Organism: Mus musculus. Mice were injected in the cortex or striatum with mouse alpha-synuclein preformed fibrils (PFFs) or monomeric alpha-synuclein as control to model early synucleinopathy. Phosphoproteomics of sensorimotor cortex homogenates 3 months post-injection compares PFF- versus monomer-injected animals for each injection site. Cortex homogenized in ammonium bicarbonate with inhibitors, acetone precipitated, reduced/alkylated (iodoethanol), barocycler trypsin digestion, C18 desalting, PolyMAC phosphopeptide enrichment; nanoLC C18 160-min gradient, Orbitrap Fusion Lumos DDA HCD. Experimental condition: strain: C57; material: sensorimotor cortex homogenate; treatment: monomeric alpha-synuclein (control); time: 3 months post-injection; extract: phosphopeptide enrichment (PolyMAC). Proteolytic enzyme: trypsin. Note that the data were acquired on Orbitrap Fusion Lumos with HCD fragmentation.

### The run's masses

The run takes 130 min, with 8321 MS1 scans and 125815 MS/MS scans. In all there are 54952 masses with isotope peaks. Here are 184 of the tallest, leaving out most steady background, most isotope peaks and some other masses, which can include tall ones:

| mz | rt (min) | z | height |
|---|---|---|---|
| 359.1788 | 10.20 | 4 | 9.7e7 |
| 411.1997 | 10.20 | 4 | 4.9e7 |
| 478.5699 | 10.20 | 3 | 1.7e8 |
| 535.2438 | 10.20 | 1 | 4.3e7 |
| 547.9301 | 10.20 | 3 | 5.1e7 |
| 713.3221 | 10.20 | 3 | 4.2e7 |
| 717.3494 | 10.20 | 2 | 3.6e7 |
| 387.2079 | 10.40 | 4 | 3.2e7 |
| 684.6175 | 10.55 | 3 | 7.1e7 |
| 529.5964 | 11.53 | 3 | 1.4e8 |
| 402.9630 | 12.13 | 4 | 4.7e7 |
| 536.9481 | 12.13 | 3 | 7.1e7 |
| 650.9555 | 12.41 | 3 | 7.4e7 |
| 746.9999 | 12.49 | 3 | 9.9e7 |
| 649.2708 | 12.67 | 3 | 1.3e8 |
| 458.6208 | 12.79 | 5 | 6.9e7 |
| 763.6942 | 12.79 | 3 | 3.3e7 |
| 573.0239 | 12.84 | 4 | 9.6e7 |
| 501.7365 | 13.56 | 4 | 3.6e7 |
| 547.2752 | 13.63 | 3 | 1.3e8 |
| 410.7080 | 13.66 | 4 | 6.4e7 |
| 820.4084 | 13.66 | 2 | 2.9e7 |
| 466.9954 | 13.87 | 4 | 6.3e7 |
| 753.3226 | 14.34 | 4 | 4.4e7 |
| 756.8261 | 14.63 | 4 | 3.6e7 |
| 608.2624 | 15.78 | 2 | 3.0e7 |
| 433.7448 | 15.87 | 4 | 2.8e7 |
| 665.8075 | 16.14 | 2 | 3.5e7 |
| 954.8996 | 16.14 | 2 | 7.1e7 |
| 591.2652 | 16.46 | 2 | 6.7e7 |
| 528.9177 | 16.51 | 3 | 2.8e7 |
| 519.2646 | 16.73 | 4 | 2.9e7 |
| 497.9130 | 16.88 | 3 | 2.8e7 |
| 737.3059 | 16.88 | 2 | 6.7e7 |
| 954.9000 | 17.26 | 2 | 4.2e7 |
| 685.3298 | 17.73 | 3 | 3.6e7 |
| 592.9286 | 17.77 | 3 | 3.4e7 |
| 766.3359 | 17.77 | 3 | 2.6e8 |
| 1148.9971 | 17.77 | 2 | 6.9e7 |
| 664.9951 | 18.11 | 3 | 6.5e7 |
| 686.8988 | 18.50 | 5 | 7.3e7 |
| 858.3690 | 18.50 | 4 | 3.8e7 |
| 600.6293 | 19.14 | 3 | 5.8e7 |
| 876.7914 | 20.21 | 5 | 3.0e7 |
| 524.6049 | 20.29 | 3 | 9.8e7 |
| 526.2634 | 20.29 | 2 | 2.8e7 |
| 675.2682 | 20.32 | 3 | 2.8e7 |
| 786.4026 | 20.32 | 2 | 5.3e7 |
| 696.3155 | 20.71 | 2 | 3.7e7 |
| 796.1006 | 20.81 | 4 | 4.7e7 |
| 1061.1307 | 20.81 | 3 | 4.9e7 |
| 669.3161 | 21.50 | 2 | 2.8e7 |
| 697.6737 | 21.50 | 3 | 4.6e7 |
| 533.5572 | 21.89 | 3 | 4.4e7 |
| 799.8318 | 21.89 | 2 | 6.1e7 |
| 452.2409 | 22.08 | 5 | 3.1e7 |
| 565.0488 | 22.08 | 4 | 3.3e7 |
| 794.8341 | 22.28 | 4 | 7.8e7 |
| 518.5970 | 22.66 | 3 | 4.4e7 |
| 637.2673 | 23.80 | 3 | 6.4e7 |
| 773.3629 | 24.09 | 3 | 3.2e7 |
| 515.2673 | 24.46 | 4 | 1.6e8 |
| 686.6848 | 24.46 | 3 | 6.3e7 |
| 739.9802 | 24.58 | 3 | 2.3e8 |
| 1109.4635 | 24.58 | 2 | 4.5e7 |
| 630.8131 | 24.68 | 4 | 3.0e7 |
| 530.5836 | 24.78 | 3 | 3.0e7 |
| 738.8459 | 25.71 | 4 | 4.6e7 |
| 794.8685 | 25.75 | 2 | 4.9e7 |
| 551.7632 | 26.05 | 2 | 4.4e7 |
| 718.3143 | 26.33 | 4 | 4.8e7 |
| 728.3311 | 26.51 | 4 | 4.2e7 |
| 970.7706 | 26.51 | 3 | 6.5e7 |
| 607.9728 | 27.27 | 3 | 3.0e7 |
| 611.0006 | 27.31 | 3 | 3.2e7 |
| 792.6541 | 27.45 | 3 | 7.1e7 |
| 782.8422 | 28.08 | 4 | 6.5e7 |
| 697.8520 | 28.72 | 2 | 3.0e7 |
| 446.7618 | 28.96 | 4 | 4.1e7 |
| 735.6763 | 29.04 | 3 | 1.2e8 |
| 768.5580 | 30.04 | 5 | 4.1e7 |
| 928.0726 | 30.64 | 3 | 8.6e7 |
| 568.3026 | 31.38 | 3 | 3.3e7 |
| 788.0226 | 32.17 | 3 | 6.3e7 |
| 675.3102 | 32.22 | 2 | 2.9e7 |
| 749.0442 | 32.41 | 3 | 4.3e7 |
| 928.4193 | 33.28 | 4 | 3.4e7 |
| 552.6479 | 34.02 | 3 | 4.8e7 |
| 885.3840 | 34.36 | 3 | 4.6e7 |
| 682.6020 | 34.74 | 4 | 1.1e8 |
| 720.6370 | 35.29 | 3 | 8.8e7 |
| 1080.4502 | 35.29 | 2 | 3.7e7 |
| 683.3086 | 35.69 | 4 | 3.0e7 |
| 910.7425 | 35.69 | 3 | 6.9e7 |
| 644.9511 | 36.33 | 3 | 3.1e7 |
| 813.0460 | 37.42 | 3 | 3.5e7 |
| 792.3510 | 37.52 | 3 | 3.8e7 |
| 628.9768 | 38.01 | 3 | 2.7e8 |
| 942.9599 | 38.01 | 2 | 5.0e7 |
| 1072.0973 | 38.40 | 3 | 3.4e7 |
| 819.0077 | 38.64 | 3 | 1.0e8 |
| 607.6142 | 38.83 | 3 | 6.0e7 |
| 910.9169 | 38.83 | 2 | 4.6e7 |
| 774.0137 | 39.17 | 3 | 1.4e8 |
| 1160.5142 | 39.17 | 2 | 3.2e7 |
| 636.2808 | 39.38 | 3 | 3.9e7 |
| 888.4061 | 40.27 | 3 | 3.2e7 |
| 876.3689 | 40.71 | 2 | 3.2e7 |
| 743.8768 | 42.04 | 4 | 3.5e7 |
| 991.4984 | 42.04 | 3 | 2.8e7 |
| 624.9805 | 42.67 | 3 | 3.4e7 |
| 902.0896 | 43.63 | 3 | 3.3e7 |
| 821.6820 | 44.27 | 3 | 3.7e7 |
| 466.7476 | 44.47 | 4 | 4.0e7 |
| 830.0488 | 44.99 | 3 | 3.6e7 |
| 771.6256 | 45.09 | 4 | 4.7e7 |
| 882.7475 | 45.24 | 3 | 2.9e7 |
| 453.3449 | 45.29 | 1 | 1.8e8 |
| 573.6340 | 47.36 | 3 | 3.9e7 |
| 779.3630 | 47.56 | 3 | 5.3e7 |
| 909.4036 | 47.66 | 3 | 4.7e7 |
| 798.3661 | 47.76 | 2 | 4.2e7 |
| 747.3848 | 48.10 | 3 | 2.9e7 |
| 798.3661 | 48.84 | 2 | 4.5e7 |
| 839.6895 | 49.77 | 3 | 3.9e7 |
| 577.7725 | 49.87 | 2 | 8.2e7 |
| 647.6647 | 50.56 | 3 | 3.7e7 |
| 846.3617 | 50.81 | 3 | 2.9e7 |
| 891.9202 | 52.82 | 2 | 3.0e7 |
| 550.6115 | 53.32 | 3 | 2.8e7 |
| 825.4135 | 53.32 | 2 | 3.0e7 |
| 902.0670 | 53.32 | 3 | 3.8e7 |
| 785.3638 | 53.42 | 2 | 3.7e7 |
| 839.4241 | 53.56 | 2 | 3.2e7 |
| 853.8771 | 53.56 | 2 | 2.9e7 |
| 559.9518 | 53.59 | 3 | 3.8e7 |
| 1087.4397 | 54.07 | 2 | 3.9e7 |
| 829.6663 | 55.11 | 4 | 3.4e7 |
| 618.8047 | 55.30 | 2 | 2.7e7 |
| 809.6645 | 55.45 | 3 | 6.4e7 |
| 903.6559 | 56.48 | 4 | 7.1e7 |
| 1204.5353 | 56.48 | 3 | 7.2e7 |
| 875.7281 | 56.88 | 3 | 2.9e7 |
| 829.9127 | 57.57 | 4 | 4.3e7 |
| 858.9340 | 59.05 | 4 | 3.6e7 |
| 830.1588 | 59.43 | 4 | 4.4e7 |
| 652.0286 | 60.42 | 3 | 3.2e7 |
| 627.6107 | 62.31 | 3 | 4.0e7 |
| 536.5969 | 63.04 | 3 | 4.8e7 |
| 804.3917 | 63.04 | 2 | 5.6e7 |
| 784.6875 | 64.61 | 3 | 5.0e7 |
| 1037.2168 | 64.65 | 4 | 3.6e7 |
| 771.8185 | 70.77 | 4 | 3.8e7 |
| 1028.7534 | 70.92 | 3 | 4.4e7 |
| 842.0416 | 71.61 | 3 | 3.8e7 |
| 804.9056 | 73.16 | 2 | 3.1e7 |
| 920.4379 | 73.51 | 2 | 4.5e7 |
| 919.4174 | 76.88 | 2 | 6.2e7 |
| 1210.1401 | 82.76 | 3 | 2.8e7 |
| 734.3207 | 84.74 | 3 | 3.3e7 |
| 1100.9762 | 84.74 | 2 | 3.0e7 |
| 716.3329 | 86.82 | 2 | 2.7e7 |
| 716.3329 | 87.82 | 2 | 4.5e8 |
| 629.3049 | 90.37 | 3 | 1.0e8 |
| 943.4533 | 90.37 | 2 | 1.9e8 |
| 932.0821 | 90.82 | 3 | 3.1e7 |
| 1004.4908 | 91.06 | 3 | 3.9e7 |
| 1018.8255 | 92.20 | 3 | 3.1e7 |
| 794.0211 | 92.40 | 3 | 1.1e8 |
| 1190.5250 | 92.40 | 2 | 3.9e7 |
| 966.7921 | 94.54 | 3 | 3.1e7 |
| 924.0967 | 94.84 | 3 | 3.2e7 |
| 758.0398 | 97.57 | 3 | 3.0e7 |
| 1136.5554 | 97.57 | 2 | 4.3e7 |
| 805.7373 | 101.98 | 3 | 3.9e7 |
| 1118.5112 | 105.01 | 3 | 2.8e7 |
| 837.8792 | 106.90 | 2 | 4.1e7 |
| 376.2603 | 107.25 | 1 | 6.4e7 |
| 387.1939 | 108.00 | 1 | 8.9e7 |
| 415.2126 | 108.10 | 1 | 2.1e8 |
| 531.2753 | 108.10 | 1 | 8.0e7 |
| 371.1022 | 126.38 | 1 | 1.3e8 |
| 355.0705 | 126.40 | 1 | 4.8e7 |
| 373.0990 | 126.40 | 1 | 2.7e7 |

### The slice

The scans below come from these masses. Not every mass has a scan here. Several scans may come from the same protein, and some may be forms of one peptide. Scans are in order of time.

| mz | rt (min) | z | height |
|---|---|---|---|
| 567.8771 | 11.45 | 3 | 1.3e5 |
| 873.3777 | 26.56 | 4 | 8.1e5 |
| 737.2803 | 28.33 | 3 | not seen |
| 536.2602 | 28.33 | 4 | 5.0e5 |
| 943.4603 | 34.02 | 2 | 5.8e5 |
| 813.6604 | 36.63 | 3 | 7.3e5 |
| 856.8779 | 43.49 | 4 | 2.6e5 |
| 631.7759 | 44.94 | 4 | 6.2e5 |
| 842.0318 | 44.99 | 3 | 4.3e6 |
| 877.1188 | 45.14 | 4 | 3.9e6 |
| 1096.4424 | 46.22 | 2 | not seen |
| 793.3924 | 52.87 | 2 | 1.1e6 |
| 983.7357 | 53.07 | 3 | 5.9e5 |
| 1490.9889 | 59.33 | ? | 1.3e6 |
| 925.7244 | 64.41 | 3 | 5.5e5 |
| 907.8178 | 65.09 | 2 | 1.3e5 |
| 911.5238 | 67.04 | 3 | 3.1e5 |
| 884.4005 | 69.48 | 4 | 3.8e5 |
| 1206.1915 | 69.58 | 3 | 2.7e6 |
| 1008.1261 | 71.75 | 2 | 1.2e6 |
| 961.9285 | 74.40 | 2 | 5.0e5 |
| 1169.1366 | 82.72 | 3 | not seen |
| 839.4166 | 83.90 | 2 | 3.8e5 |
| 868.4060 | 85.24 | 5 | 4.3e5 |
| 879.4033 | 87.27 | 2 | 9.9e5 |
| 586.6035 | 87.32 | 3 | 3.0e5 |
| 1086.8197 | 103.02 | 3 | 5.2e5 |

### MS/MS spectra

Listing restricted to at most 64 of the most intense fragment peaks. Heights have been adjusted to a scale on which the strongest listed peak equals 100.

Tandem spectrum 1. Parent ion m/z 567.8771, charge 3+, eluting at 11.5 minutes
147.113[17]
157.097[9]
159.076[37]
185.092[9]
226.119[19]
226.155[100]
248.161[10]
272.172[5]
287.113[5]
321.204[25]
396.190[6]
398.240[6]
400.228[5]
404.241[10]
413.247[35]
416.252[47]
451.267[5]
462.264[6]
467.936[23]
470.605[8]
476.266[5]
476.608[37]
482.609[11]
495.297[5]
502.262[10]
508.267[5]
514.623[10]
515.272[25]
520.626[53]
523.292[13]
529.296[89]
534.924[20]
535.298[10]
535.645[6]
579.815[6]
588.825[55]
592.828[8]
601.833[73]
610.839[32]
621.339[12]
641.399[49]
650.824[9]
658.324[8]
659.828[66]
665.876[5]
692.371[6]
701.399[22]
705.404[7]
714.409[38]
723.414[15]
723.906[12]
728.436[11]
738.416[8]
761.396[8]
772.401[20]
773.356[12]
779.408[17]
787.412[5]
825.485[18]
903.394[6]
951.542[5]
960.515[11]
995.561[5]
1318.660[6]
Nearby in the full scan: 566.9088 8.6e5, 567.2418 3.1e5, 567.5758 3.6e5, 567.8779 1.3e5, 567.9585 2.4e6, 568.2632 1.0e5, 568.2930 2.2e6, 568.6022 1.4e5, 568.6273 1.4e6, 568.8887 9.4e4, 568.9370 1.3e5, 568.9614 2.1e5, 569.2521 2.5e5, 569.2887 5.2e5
Annotation:
mz,ion
272.17,y2
400.23,y3
658.32,y5
773.36,y6
287.11,b6-H3PO4++
Shortlist:
1. GHGHS[Phospho]DEEDEEQPR (probable)

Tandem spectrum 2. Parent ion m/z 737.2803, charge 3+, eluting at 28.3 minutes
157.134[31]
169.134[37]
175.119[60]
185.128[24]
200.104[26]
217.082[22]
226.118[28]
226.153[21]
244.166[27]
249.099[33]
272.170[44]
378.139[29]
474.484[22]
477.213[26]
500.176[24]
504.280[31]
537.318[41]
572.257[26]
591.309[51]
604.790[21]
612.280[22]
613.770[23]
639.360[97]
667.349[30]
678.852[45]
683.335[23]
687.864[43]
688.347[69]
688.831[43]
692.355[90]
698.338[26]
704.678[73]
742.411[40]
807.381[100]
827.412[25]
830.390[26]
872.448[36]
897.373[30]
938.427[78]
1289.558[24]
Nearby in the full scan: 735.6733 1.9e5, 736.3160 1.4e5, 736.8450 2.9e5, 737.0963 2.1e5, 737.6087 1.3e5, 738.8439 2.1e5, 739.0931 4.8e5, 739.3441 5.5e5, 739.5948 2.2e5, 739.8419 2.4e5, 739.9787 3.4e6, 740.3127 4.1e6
Annotation:
mz,ion
175.12,y1
504.28,y4
591.31,y5
692.36,y6
807.38,y7
938.43,y8
200.10,b2
Shortlist:
1. AQS[Phospho]NGSGN[Deamidated]GSDSEMDTSSLER (uncertain)
2. AQS[Phospho]N[Deamidated]GSGNGSDSEMDTSSLER (outside chance)

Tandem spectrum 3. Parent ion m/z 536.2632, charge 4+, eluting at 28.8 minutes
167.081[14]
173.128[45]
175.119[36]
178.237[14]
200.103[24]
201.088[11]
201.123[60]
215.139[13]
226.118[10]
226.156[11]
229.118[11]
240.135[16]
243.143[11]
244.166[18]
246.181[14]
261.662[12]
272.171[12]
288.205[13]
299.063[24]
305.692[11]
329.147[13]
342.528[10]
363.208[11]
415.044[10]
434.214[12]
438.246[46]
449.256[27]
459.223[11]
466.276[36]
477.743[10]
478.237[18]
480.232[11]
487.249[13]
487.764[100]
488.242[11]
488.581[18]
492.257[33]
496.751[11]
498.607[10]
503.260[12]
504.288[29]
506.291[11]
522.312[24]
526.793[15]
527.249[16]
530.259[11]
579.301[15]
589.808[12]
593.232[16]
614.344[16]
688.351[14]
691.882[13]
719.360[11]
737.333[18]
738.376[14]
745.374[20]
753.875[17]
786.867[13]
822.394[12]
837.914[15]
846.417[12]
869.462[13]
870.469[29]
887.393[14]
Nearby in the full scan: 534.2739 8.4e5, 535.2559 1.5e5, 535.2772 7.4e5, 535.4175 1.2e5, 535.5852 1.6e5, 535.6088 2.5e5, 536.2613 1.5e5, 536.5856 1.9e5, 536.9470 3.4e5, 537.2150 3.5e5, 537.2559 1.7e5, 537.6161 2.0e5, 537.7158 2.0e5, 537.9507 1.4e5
Annotation:
mz,ion
175.12,y1
272.17,y2
466.28,y4
737.33,y13++
786.87,y14++
822.39,y15++
200.10,b3
887.39,b18++
449.26,y4-NH3
688.35,y13-H3PO4++
837.91,y16-H3PO4++
Shortlist:
1. AAGAVEAVC[Carbamidomethyl]TGHTGKVS[Phospho]PPPR (favoured)
2. AAGAVEAVC[Carbamidomethyl]T[Phospho]GHTGKVSPPPR (outside chance)
3. AAGAVEAVC[Carbamidomethyl]TGHT[Phospho]GKVSPPPR (outside chance)
The fragments leave the site open.

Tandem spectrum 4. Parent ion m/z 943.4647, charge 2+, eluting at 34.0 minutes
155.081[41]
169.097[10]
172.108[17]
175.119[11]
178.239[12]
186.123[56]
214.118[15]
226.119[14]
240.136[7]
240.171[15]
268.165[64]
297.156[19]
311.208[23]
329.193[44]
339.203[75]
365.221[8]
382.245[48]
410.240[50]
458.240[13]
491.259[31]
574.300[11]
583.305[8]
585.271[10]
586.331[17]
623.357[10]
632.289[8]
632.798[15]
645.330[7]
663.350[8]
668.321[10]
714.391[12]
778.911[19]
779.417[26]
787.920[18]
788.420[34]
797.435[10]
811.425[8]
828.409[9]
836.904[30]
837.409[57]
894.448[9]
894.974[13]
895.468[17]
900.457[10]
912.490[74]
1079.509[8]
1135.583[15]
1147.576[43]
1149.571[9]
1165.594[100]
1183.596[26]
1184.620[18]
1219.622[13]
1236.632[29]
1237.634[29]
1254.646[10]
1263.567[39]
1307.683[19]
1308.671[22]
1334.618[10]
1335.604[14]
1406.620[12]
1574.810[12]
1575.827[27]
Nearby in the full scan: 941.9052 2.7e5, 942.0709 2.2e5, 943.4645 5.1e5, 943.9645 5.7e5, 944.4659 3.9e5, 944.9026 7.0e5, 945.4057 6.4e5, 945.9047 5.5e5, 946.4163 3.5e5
Annotation:
mz,ion
175.12,y1
329.19,y3
458.24,y4
586.33,y5
714.39,y6
912.49,y8
1263.57,y11
632.29,y11++
1334.62,y12
836.90,y16++
214.12,b2
623.36,b7
797.44,y7-H2O
895.47,y8-NH3
491.26,y9-H3PO4++
1165.59,y11-H3PO4
583.31,y11-H3PO4++
1236.63,y12-H3PO4
1307.68,y13-H3PO4
1574.81,y16-H3PO4
787.92,y16-H3PO4++
186.12,a2
155.08,int(PG)
169.10,int(AP)
240.14,int(AAP)
268.17,int(PGL)
339.20,int(PGLA)
410.24,int(PGLAA)
837.41,y16++ iso1
1237.63,y12-H3PO4 iso1
Shortlist:
1. NVPGLAAPSS[Phospho]PTQKEGPR (probable)

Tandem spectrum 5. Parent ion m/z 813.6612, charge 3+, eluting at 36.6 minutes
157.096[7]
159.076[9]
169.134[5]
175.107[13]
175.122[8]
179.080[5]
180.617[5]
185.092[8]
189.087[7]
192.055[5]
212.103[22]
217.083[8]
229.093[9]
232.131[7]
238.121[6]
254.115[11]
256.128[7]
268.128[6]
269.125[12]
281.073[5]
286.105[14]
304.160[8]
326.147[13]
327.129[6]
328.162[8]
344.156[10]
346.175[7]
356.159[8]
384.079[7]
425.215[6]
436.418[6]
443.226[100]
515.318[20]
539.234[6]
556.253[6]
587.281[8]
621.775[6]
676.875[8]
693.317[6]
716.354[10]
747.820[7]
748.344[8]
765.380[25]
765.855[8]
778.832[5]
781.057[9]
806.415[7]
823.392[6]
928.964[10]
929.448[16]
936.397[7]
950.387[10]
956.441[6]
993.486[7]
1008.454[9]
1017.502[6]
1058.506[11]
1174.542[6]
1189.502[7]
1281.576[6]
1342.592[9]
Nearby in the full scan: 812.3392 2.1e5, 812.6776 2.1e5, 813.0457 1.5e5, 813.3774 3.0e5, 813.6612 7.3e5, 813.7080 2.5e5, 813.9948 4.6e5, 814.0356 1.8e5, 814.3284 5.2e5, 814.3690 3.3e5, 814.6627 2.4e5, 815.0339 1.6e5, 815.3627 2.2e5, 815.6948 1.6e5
Annotation:
mz,ion
175.11,y2
232.13,y3
346.18,y5
443.23,y6
217.08,b2
384.08,b3
157.10,y2-H2O
286.11,b3-H3PO4
189.09,a2
212.10,int(PGG)
229.09,int(GGGG)
238.12,int(SAP-H2O)
256.13,int(SAP)
269.13,int(PGGG)
326.15,int(PGGGG)
Shortlist:
1. SES[Phospho]PTC[Carbamidomethyl]KSC[Carbamidomethyl]KSELPS[Phospho]SAPGGGGV (outside chance)
2. SES[Phospho]PTC[Carbamidomethyl]KSC[Carbamidomethyl]KS[Phospho]ELPSSAPGGGGV (outside chance)
3. SES[Phospho]PTC[Carbamidomethyl]KS[Phospho]C[Carbamidomethyl]KSELPSSAPGGGGV (outside chance)
4. SES[Phospho]PTC[Carbamidomethyl]KSC[Carbamidomethyl]KSELPSS[Phospho]APGGGGV (outside chance)
The fragments leave the site open.

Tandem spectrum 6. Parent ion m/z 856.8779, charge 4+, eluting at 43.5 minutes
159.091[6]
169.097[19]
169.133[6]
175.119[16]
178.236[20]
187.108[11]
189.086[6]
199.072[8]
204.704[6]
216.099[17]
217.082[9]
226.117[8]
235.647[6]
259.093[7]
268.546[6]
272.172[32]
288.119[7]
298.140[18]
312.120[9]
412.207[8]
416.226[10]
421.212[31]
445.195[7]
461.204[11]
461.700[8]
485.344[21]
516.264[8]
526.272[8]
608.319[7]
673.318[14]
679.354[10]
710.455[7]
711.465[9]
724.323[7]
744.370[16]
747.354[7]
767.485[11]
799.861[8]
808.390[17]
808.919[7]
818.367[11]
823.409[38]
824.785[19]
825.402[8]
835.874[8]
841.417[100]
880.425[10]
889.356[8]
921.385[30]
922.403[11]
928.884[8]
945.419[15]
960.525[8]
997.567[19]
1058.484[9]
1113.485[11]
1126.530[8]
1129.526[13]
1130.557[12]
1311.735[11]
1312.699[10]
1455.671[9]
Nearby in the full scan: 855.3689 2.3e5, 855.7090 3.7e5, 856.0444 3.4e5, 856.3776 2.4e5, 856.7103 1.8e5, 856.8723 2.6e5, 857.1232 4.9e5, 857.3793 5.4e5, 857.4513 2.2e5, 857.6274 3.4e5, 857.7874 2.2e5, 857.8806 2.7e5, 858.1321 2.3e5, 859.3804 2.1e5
Annotation:
mz,ion
175.12,y1
272.17,y2
416.23,y4
744.37,y7
841.42,y8
421.21,y8++
187.11,b2
445.20,b4
526.27,y5-H2O
823.41,y8-H2O
412.21,y8-H2O++
169.10,b2-H2O
298.14,b3-H2O
189.09,int(TS)
199.07,int(SE-H2O)
216.10,int(SQ)
217.08,int(SE)
259.09,int(EE)
159.09,immonium W
Shortlist:
1. VSEEAES[Phospho]QQWDTSKGDQVSQNGLPAEQGSPR (outside chance)
2. VSEEAESQQWDTS[Phospho]KGDQVSQNGLPAEQGSPR (outside chance)
3. VSEEAESQQWDTSKGDQVS[Phospho]QNGLPAEQGSPR (outside chance)
4. VSEEAESQQWDT[Phospho]SKGDQVSQNGLPAEQGSPR (outside chance)
The fragments leave the site open.

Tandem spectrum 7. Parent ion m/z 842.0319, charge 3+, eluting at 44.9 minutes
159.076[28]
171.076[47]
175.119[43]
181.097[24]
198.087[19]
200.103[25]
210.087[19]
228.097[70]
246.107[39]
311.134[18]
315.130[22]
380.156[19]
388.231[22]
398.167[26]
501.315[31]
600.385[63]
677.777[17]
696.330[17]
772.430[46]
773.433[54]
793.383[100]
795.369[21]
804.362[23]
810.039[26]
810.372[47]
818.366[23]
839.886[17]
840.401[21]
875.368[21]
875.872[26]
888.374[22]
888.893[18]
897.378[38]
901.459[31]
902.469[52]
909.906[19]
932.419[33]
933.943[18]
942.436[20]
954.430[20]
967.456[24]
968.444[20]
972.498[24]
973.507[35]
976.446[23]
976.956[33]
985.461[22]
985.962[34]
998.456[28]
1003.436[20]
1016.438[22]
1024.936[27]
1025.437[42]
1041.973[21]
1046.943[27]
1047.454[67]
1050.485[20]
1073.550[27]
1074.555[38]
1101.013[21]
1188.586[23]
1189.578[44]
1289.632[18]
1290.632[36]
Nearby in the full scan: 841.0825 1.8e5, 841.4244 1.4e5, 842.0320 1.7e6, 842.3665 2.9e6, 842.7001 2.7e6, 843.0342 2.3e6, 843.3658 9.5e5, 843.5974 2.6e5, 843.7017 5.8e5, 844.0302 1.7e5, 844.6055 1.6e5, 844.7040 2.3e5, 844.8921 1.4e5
Annotation:
mz,ion
175.12,y1
388.23,y4
501.32,y5
600.39,y6
772.43,y8
901.46,y9
972.50,y10
1073.55,y11
1188.59,y12
1289.63,y13
1024.94,y19++
159.08,b2
246.11,b3
1016.44,y19-NH3++
228.10,b3-H2O
1025.44,y19++ iso1
Shortlist:
1. SASTES[Phospho]GFHNHTDTAEGDVLAAAR (probable)

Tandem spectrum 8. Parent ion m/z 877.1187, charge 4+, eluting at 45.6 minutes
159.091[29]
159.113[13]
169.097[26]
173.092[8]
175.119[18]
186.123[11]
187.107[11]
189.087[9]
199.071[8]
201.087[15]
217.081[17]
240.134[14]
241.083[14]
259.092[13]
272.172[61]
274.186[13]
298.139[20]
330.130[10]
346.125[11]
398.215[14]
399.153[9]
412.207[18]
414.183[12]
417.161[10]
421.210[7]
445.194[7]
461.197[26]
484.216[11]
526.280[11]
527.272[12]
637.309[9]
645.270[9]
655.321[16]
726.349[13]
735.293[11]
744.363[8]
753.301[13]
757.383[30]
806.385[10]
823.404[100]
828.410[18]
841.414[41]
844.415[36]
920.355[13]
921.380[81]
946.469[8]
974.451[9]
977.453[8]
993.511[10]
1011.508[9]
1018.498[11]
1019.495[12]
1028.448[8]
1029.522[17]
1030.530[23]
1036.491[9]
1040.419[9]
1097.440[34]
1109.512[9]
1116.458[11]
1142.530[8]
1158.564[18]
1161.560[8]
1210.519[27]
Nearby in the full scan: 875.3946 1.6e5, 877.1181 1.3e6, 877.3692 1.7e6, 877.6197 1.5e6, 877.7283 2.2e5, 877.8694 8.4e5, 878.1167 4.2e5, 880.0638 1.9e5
Annotation:
mz,ion
175.12,y1
272.17,y2
753.30,y6
921.38,y8
461.20,y8++
974.45,y18++
187.11,b2
445.19,b4
645.27,b6
398.22,y4-H3PO4
526.28,y5-H3PO4
655.32,y6-H3PO4
726.35,y7-H3PO4
823.40,y8-H3PO4
412.21,y8-H3PO4++
993.51,y10-H3PO4
1019.50,y20-H3PO4++
1210.52,y22-NH3++
169.10,b2-H2O
298.14,b3-H2O
920.36,b16-H2O++
159.11,a2
173.09,int(EA-CO)
186.12,int(KG)
189.09,int(TS)
199.07,int(SE-H2O)
201.09,int(EA)
217.08,int(SE)
241.08,int(EE-H2O)
259.09,int(EE)
330.13,int(EEA)
346.13,int(SEE)
417.16,int(SEEA)
159.09,immonium W
Shortlist:
1. VSEEAES[Phospho]QQWDTSKGDQVSQNGLPAEQGS[Phospho]PR with an M+1 precursor (favoured)
2. VSEEAESQQWDTS[Phospho]KGDQVSQNGLPAEQGS[Phospho]PR with an M+1 precursor (outside chance)
3. VSEEAESQQWDTSKGDQVS[Phospho]QNGLPAEQGS[Phospho]PR with an M+1 precursor (outside chance)
4. VSEEAESQQWDT[Phospho]SKGDQVSQNGLPAEQGS[Phospho]PR with an M+1 precursor (outside chance)
The fragments leave the site open.

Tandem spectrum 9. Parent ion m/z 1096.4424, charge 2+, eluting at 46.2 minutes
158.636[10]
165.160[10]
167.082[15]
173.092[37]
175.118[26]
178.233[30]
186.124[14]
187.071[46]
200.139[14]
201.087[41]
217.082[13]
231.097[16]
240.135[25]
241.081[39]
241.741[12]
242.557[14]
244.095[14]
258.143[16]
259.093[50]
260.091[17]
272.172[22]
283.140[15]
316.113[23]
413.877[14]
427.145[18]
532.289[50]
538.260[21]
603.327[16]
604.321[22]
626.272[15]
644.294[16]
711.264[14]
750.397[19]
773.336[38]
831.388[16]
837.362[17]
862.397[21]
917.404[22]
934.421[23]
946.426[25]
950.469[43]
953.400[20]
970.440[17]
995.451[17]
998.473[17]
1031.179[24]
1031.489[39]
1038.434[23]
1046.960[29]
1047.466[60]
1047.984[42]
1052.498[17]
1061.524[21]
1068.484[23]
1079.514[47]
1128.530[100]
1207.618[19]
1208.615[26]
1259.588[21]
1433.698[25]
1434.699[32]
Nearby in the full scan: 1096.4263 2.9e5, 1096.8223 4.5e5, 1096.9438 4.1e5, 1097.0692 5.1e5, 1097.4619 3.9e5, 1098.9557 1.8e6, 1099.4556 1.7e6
Annotation:
mz,ion
175.12,y1
272.17,y2
532.29,y4
603.33,y5
750.40,y6
950.47,y8
1079.51,y9
1207.62,y10
1433.70,y12
260.09,b3
862.40,y7-NH3
1061.52,y9-H2O
917.40,y16-H3PO4++
1046.96,prec-H3PO4++
1047.47,prec-H3PO4++ iso1
1208.62,y10 iso1
1434.70,y12 iso1
Shortlist:
1. SDGESDS[Phospho]PEKEAEFAPYPR with an M+1 precursor (uncertain)
2. SDGES[Phospho]DSPEKEAEFAPYPR with an M+1 precursor (outside chance)
3. S[Phospho]DGESDSPEKEAEFAPYPR with an M+1 precursor (outside chance)
The fragments leave the site open.

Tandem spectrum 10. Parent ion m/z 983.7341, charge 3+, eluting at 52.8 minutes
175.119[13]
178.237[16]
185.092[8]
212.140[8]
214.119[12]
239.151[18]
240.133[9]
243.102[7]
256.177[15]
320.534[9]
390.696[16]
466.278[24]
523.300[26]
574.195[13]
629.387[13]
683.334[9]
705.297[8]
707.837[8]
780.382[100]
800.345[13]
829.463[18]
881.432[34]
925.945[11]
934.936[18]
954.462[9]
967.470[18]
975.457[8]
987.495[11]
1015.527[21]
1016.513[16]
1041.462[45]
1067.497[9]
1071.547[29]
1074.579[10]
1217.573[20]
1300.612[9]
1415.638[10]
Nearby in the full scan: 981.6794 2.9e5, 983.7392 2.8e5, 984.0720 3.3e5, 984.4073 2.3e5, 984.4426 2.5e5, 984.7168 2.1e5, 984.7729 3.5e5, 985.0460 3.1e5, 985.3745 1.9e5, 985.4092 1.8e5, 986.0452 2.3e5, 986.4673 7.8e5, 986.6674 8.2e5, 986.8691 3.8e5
Annotation:
mz,ion
175.12,y1
466.28,y4
523.30,y5
683.33,y6
780.38,y7
390.70,y7++
881.43,y8
1041.46,y9
256.18,b2
629.39,b5
829.46,b7
1015.53,b9
1217.57,b11
239.15,b2-NH3
1300.61,b12-H3PO4
1415.64,b13-H3PO4
Shortlist:
1. VRPYIAEGESDT[Phospho]DS[Phospho]DLC[Carbamidomethyl]TPC[Carbamidomethyl]GPPPR (favoured)
2. VRPYIAEGES[Phospho]DTDS[Phospho]DLC[Carbamidomethyl]TPC[Carbamidomethyl]GPPPR (outside chance)
The fragments leave the site open.

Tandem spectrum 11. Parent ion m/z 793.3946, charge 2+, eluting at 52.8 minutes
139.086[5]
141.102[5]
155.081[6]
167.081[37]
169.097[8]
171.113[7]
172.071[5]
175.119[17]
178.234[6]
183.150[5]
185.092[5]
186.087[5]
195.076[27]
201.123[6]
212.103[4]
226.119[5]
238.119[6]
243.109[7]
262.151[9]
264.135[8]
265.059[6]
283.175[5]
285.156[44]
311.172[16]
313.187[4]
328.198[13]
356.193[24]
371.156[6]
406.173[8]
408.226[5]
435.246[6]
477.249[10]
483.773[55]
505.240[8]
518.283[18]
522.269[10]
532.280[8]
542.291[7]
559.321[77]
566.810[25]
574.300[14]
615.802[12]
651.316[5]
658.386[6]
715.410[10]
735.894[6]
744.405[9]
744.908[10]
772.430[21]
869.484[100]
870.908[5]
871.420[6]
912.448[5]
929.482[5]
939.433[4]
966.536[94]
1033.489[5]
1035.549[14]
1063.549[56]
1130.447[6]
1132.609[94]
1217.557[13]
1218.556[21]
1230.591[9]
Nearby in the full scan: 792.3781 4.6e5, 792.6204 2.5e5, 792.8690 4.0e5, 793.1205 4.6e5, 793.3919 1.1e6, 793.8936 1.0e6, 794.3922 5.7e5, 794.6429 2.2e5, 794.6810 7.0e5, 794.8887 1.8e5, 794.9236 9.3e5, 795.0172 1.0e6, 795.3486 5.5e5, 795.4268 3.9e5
Annotation:
mz,ion
175.12,y1
262.15,y2
559.32,y5
658.39,y6
715.41,y7
772.43,y8
869.48,y9
435.25,y9++
966.54,y10
483.77,y10++
1230.59,y12
615.80,y12++
651.32,y13++
171.11,b2
285.16,b3
356.19,b4
542.29,y5-NH3
1035.55,y11-H3PO4
518.28,y11-H3PO4++
1132.61,y12-H3PO4
566.81,y12-H3PO4++
522.27,b6-H3PO4
929.48,b11-H3PO4
328.20,a4
744.41,prec-H3PO4++
141.10,int(AP-CO)
155.08,int(PG)
167.08,int(PS-H2O)
169.10,int(AP)
172.07,int(GN)
185.09,int(PS)
186.09,int(NA)
201.12,int(SL)
212.10,int(PGG)
243.11,int(GNA)
265.06,int(PS[Phospho])
311.17,int(PGGV)
408.23,int(PPGGV)
744.91,prec-H3PO4++ iso1
Shortlist:
1. LGNAPS[Phospho]PPGGVPSLSR (secure)

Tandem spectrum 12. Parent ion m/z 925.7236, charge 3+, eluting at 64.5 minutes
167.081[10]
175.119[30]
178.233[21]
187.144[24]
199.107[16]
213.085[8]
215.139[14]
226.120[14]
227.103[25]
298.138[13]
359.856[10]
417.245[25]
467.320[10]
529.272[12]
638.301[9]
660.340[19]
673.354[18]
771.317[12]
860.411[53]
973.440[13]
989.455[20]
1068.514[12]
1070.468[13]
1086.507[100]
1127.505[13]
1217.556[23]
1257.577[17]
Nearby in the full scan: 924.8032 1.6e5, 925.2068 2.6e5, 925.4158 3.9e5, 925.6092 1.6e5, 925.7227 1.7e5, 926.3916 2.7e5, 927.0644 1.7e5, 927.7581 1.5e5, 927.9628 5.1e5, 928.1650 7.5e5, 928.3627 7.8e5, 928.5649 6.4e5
Annotation:
mz,ion
175.12,y1
417.25,y3
860.41,y7
989.46,y8
1086.51,y9
1217.56,y10
199.11,int(PE-CO)
227.10,int(PE)
298.14,int(PEA)
Shortlist:
1. QSMSS[Phospho]QSLDKAAEDMPEAEQDLER (outside chance)
2. QSMS[Phospho]SQSLDKAAEDMPEAEQDLER (outside chance)
3. QSMSSQS[Phospho]LDKAAEDMPEAEQDLER (outside chance)
4. QS[Phospho]MSSQSLDKAAEDMPEAEQDLER (outside chance)
The fragments leave the site open.

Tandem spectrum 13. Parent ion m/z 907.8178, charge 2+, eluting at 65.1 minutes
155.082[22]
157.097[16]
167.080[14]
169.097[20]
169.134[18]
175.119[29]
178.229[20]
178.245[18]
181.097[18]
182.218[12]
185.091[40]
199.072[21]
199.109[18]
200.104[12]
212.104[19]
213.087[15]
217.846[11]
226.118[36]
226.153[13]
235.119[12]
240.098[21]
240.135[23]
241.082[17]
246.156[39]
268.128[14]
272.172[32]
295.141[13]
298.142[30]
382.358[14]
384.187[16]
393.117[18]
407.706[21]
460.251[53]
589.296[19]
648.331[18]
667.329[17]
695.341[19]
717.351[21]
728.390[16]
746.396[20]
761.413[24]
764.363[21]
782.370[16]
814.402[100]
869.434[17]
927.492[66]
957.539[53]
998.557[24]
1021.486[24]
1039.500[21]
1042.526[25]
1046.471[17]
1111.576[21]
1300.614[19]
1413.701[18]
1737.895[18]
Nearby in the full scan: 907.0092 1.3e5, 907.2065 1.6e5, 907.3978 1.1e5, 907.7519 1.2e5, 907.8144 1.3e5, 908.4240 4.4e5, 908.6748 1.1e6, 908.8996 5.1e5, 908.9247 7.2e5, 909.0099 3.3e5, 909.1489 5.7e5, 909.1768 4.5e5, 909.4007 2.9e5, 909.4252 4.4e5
Annotation: none made
Shortlist: none found

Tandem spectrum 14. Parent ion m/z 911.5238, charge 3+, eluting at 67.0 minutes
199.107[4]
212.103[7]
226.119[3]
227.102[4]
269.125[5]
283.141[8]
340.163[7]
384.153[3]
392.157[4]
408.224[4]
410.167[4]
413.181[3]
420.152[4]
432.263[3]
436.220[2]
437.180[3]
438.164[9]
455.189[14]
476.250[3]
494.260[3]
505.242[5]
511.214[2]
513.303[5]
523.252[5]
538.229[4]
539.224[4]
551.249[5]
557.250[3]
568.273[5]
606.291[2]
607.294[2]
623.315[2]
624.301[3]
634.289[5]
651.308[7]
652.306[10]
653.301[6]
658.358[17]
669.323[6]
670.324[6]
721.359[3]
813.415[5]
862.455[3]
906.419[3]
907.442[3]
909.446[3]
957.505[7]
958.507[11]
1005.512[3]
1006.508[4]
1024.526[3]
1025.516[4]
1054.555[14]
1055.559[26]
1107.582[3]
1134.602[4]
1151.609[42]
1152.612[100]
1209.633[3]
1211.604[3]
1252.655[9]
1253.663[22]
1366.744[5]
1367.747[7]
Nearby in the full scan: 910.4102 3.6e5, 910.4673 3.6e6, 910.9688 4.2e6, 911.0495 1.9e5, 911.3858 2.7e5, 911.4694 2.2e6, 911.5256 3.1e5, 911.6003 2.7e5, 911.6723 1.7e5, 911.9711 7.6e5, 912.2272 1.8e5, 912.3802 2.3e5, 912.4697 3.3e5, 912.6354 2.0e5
Annotation: none made
Shortlist: unknown
A peptide near this m/z would explain some peaks: DGPNALTPPPTTPEWVK (2+), giving b4 384.15, y3 432.26, b5 455.19, b6 568.27, y5 658.36, b7 669.32, y8 957.51, y9 1054.56, y10 1151.61, y11 1252.66

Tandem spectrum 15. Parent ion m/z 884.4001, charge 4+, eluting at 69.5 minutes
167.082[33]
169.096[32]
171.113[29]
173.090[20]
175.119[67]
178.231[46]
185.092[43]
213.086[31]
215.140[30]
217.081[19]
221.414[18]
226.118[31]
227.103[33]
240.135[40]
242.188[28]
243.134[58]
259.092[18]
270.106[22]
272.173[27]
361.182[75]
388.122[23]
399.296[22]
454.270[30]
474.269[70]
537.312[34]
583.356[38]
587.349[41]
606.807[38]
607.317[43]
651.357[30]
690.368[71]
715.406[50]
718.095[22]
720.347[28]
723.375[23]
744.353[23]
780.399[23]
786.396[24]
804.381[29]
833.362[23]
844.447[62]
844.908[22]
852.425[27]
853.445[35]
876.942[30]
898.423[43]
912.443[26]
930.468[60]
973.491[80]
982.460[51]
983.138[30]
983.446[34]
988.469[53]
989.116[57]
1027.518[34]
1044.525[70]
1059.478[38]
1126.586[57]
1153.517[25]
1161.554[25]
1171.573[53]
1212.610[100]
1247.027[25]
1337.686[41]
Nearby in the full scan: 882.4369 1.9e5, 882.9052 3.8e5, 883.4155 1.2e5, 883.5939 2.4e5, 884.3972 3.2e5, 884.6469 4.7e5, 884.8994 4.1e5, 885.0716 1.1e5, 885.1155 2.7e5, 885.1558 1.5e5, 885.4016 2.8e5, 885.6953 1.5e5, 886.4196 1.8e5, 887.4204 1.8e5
Annotation:
mz,ion
175.12,y1
361.18,y3
474.27,y4
587.35,y5
715.41,y6
844.45,y7
973.49,y8
1044.53,y9
1212.61,y11
606.81,y11++
720.35,b14++
240.14,int(PAA)
270.11,int(DGP)
Shortlist:
1. VDGPDVALKDSDQVAQSDGEES[Phospho]PAAEEQLLGER (uncertain)
2. VDGPDVALKDSDQVAQS[Phospho]DGEESPAAEEQLLGER (outside chance)
3. VDGPDVALKDS[Phospho]DQVAQSDGEESPAAEEQLLGER (outside chance)
The fragments leave the site open.

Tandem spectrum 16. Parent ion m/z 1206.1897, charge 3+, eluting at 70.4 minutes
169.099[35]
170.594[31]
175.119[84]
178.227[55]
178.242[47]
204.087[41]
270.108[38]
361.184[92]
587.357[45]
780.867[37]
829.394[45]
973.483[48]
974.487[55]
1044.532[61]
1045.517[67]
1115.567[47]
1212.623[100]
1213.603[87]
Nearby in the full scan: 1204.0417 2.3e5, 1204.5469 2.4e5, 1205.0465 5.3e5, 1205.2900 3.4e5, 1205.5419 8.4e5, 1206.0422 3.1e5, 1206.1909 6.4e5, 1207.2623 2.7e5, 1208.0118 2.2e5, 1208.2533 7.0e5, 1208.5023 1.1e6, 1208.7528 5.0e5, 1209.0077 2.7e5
Annotation:
mz,ion
175.12,y1
361.18,y3
587.36,y5
973.48,y8
1044.53,y9
1115.57,y10
1212.62,y11
169.10,int(PA)
270.11,int(DGP)
974.49,y8 iso1
Shortlist:
1. VDGPDVALKDSDQVAQS[Phospho]DGEES[Phospho]PAAEEQLLGER with an M+2 precursor (outside chance)
2. VDGPDVALKDS[Phospho]DQVAQSDGEES[Phospho]PAAEEQLLGER with an M+2 precursor (outside chance)
3. VDGPDVALKDS[Phospho]DQVAQS[Phospho]DGEESPAAEEQLLGER with an M+2 precursor (outside chance)
The fragments leave the site open.

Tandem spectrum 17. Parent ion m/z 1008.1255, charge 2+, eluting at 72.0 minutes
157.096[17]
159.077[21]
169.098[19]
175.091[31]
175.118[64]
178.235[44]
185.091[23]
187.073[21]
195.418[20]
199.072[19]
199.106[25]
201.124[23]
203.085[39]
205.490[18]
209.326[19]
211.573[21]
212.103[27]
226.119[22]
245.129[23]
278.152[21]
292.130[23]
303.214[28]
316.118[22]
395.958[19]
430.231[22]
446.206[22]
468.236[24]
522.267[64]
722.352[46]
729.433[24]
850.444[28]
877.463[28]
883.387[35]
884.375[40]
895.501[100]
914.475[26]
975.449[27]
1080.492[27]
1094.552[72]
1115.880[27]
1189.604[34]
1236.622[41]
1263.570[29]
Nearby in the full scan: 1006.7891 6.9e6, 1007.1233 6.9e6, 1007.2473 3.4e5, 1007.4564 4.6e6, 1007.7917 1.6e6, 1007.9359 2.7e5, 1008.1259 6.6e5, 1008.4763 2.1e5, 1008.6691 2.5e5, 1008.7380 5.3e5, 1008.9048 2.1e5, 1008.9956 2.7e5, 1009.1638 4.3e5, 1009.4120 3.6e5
Annotation: none made
Shortlist: no reliable match

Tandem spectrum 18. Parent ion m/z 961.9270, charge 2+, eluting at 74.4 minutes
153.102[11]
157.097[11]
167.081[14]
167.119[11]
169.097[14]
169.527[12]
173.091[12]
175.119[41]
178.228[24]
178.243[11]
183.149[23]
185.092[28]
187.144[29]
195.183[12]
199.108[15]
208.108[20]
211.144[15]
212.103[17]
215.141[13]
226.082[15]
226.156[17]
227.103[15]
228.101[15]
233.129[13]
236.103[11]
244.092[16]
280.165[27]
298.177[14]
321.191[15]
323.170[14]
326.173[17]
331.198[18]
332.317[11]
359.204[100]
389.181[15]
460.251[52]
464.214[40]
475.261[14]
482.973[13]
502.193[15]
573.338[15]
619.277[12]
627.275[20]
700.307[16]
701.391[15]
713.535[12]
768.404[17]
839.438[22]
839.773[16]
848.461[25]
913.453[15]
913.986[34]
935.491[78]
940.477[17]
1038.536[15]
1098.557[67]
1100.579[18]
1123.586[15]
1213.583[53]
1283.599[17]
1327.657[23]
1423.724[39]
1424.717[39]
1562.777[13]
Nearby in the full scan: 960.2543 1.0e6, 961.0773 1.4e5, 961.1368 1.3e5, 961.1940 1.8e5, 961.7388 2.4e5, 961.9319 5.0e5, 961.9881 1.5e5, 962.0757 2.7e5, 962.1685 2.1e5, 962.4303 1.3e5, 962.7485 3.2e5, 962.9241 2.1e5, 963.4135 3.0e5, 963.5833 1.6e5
Annotation:
mz,ion
175.12,y1
359.20,y3
460.25,y4
573.34,y5
701.39,y6
848.46,y7
935.49,y8
1098.56,y9
1213.58,y10
1423.72,y12
228.10,b3-H2O
326.17,int(PLD)
1424.72,y12 iso1
Shortlist:
1. ASSSS[Phospho]PLDYSFQLTPSR (uncertain)
2. ASS[Phospho]SSPLDYSFQLTPSR (outside chance)
3. ASSS[Phospho]SPLDYSFQLTPSR (outside chance)
4. AS[Phospho]SSSPLDYSFQLTPSR (outside chance)
The fragments leave the site open.

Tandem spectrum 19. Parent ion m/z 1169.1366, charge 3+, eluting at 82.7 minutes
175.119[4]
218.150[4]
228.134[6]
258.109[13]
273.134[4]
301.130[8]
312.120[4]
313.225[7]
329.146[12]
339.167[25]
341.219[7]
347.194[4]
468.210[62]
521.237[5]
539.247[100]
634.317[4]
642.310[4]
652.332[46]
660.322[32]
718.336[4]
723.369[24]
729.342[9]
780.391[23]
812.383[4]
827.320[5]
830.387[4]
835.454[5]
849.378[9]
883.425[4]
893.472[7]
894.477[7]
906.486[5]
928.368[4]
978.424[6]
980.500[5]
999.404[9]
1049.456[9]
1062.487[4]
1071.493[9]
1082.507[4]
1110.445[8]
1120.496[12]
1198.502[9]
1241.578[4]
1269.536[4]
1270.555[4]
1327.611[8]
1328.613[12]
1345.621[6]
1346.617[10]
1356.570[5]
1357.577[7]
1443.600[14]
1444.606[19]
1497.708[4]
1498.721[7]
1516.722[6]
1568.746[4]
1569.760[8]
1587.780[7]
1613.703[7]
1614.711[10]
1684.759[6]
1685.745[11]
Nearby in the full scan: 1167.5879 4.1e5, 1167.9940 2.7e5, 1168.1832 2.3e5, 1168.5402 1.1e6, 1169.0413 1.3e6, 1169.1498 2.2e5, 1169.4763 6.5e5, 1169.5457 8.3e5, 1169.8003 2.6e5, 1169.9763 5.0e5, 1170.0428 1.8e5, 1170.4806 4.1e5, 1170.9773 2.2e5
Annotation: none made
Shortlist: no reliable match

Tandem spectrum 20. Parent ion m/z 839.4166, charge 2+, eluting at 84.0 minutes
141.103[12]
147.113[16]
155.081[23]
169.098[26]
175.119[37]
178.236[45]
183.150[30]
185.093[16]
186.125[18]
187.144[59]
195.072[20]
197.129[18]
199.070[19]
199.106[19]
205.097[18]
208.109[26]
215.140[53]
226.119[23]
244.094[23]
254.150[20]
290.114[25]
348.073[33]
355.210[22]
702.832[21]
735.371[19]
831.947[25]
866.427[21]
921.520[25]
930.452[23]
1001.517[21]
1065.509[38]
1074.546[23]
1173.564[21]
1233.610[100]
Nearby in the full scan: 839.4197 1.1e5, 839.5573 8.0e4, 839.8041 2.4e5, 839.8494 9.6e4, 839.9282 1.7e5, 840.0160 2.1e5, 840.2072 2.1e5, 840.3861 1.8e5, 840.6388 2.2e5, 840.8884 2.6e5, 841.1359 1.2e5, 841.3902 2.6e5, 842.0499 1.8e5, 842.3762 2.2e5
Annotation:
mz,ion
175.12,y1
735.37,y6
866.43,y7
1065.51,y9
1233.61,y11
215.14,b2
197.13,b2-H2O
187.14,a2
Shortlist:
1. TLETPAAQMEGFLNR (probable)

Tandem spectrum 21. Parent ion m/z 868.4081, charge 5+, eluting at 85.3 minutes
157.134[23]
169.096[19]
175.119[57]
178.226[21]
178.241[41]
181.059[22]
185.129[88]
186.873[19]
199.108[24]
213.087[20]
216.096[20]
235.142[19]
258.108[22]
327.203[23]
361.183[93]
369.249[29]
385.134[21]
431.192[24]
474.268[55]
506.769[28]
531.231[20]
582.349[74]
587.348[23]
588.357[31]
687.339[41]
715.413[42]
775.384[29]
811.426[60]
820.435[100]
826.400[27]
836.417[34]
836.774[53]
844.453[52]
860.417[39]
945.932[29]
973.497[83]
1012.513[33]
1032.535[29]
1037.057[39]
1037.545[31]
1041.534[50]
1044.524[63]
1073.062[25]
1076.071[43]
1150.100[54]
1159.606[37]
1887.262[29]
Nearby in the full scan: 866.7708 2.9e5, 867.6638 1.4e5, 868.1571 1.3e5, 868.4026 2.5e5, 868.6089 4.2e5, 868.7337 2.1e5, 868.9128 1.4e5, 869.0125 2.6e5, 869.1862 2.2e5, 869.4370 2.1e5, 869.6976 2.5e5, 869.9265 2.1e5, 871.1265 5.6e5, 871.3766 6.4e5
Annotation:
mz,ion
175.12,y1
361.18,y3
474.27,y4
587.35,y5
715.41,y6
844.45,y7
973.50,y8
1044.52,y9
185.13,b2
369.25,b4
157.13,a2
385.13,int(DGPD)
Shortlist:
1. IALALNKVDGPDVALKDSDQVAQS[Phospho]DGEES[Phospho]PAAEEQLLGER (uncertain)
2. IALALNKVDGPDVALKDS[Phospho]DQVAQSDGEES[Phospho]PAAEEQLLGER (outside chance)
3. IALALNKVDGPDVALKDS[Phospho]DQVAQS[Phospho]DGEESPAAEEQLLGER (outside chance)
The fragments leave the site open.

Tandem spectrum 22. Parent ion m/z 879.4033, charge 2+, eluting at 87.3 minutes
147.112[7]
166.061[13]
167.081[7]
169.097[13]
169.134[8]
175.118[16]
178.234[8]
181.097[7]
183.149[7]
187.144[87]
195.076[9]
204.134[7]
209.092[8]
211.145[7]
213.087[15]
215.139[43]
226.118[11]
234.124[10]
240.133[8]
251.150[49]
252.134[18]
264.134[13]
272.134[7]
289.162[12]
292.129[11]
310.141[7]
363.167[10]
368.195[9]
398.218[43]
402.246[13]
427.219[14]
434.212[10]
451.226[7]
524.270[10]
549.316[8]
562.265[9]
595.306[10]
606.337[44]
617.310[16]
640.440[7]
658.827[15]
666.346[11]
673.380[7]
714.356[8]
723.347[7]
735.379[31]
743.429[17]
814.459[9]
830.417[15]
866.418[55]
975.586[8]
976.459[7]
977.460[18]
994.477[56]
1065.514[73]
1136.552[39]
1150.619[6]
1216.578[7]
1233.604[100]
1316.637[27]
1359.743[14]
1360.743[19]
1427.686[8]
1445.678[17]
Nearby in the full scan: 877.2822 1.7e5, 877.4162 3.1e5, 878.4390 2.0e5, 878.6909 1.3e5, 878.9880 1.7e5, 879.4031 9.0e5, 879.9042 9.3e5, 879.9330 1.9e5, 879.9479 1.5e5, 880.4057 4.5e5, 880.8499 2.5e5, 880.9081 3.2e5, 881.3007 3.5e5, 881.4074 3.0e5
Compared with scan 20, the neutral mass is about 79.97 Da heavier. The peaks in common include scan 20's b2, y1, y6, y7, y9 and y11.
Annotation:
mz,ion
175.12,y1
289.16,y2
402.25,y3
549.32,y4
606.34,y5
735.38,y6
866.42,y7
994.48,y8
1065.51,y9
1136.55,y10
1233.60,y11
617.31,y11++
215.14,b2
272.13,y2-NH3
976.46,y8-H2O
977.46,y8-NH3
1216.58,y11-NH3
1316.64,y12-H3PO4
658.83,y12-H3PO4++
1445.68,y13-H3PO4
723.35,y13-H3PO4++
427.22,b4-H3PO4
524.27,b5-H3PO4
595.31,b6-H3PO4
666.35,b7-H3PO4
187.14,a2
830.42,prec-H3PO4++
169.10,int(PA)
240.13,int(PAA)
368.20,int(PAAQ)
Shortlist:
1. TLET[Phospho]PAAQMEGFLNR (secure)

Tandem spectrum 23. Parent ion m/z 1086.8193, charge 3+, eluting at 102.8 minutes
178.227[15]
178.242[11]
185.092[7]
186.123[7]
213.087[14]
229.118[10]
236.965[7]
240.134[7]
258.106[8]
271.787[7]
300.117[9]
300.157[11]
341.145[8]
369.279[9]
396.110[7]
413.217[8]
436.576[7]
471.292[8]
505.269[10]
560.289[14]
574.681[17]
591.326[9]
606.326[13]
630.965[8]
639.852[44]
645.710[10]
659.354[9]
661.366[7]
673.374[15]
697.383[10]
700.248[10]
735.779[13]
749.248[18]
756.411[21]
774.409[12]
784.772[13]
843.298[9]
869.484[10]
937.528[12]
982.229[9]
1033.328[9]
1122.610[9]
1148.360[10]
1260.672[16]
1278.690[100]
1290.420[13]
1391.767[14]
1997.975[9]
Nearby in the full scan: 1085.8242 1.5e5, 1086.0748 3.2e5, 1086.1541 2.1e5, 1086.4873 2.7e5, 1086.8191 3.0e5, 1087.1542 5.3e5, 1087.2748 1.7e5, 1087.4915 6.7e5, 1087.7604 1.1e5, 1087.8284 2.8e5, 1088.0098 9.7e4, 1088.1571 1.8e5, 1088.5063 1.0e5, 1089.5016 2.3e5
Annotation:
mz,ion
606.33,y6
937.53,y9
591.33,y11++
1278.69,y12
639.85,y12++
1391.77,y13
749.25,b14++
784.77,b15++
186.12,y2-H2O
1260.67,y12-H2O
700.25,b14-H3PO4++
735.78,b15-H3PO4++
185.09,int(DP-CO)
213.09,int(DP)
229.12,int(VE)
300.16,int(AVE)
413.22,int(PPFA)
560.29,int(PPFAF)
673.37,int(PPFAFL)
Shortlist:
1. YDPDSGHDS[Phospho]GAEDAAVEALPPFAFLTIGMGK (outside chance)
2. YDPDS[Phospho]GHDSGAEDAAVEALPPFAFLTIGMGK (outside chance)
The fragments leave the site open.

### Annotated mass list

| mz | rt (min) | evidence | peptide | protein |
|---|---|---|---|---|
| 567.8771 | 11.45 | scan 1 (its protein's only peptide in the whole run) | GHGHS[Phospho]DEEDEEQPR | Dcaf8 (rests on one peptide) |
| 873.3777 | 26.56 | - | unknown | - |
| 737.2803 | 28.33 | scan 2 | AQS[Phospho]NGSGN[Deamidated]GSDSEMDTSSLER (only a guess) | Arhgap35, if the peptide is right |
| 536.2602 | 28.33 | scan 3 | AAGAVEAVC[Carbamidomethyl]TGHTGKVS[Phospho]PPPR (site uncertain) | Ppp6r2 |
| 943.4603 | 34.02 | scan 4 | NVPGLAAPSS[Phospho]PTQKEGPR | Ppp6r2 |
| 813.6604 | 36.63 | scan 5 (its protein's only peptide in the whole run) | SES[Phospho]PTC[Carbamidomethyl]KSC[Carbamidomethyl]KSELPS[Phospho]SAPGGGGV (only a guess) | Fxyd7, if the peptide is right (rests on one peptide) |
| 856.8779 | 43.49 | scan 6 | VSEEAES[Phospho]QQWDTSKGDQVSQNGLPAEQGSPR (site uncertain) | Sptbn1 |
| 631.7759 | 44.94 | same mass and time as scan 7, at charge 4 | SASTES[Phospho]GFHNHTDTAEGDVLAAAR | Apba1 |
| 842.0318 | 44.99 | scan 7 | SASTES[Phospho]GFHNHTDTAEGDVLAAAR | Apba1 |
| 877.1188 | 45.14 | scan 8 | VSEEAES[Phospho]QQWDTSKGDQVSQNGLPAEQGS[Phospho]PR with an M+1 precursor (site uncertain) | Sptbn1 |
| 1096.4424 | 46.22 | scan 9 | SDGESDS[Phospho]PEKEAEFAPYPR with an M+1 precursor (site uncertain) | Apba1 |
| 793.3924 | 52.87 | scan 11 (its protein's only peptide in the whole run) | LGNAPS[Phospho]PPGGVPSLSR | Tmem74b (rests on one peptide) |
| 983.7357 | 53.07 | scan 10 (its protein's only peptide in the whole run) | VRPYIAEGESDT[Phospho]DS[Phospho]DLC[Carbamidomethyl]TPC[Carbamidomethyl]GPPPR (site uncertain) | Kcnq2 (or a close relative) (rests on one peptide) |
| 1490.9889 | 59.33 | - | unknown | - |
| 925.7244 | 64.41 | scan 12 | QSMSS[Phospho]QSLDKAAEDMPEAEQDLER (site uncertain) | Apba1 |
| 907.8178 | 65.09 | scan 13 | unknown | - |
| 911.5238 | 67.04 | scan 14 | unknown | - |
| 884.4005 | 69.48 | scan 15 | VDGPDVALKDSDQVAQSDGEES[Phospho]PAAEEQLLGER (site uncertain) | Sec31a |
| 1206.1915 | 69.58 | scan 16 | VDGPDVALKDSDQVAQS[Phospho]DGEES[Phospho]PAAEEQLLGER with an M+2 precursor (only a guess) | Sec31a, if the peptide is right |
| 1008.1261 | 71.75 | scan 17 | unknown | - |
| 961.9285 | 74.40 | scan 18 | ASSSS[Phospho]PLDYSFQLTPSR (site uncertain) | Pak5 |
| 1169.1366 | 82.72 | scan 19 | unknown | - |
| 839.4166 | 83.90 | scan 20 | TLETPAAQMEGFLNR | Sptbn1 |
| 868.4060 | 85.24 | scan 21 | IALALNKVDGPDVALKDSDQVAQS[Phospho]DGEES[Phospho]PAAEEQLLGER (site uncertain) | Sec31a |
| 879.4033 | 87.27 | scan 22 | TLET[Phospho]PAAQMEGFLNR | Sptbn1 |
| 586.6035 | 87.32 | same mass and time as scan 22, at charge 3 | TLET[Phospho]PAAQMEGFLNR | Sptbn1 |
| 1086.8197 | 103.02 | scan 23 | YDPDSGHDS[Phospho]GAEDAAVEALPPFAFLTIGMGK (only a guess) | Trim46, if the peptide is right |

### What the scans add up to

- Scans 3 and 4: 2 peptides of Serine/threonine-protein phosphatase 6 regulatory subunit 2 (Ppp6r2, Q8R3Q2). These scans cover residues 661-678 and 804-824 of its 923 residues.
- Scans 6, 8, 20 and 22: 2 peptides of Spectrin beta chain, non-erythrocytic 1 (Sptbn1, Q62261). These scans cover residues 2109-2139 and 2191-2205 of its 2363 residues.
- Scans 7, 9 and 12: 3 peptides of Amyloid-beta A4 precursor protein-binding family A member 1 (Apba1, B2RUJ5). These scans cover residues 82-105, 246-264 and 283-306 of its 842 residues.
- Scans 15 and 21: 2 peptides of Protein transport protein Sec31A (Sec31a, Q3UPL0). These scans cover residues 503-542 of its 1230 residues. Scan 16 may belong here too.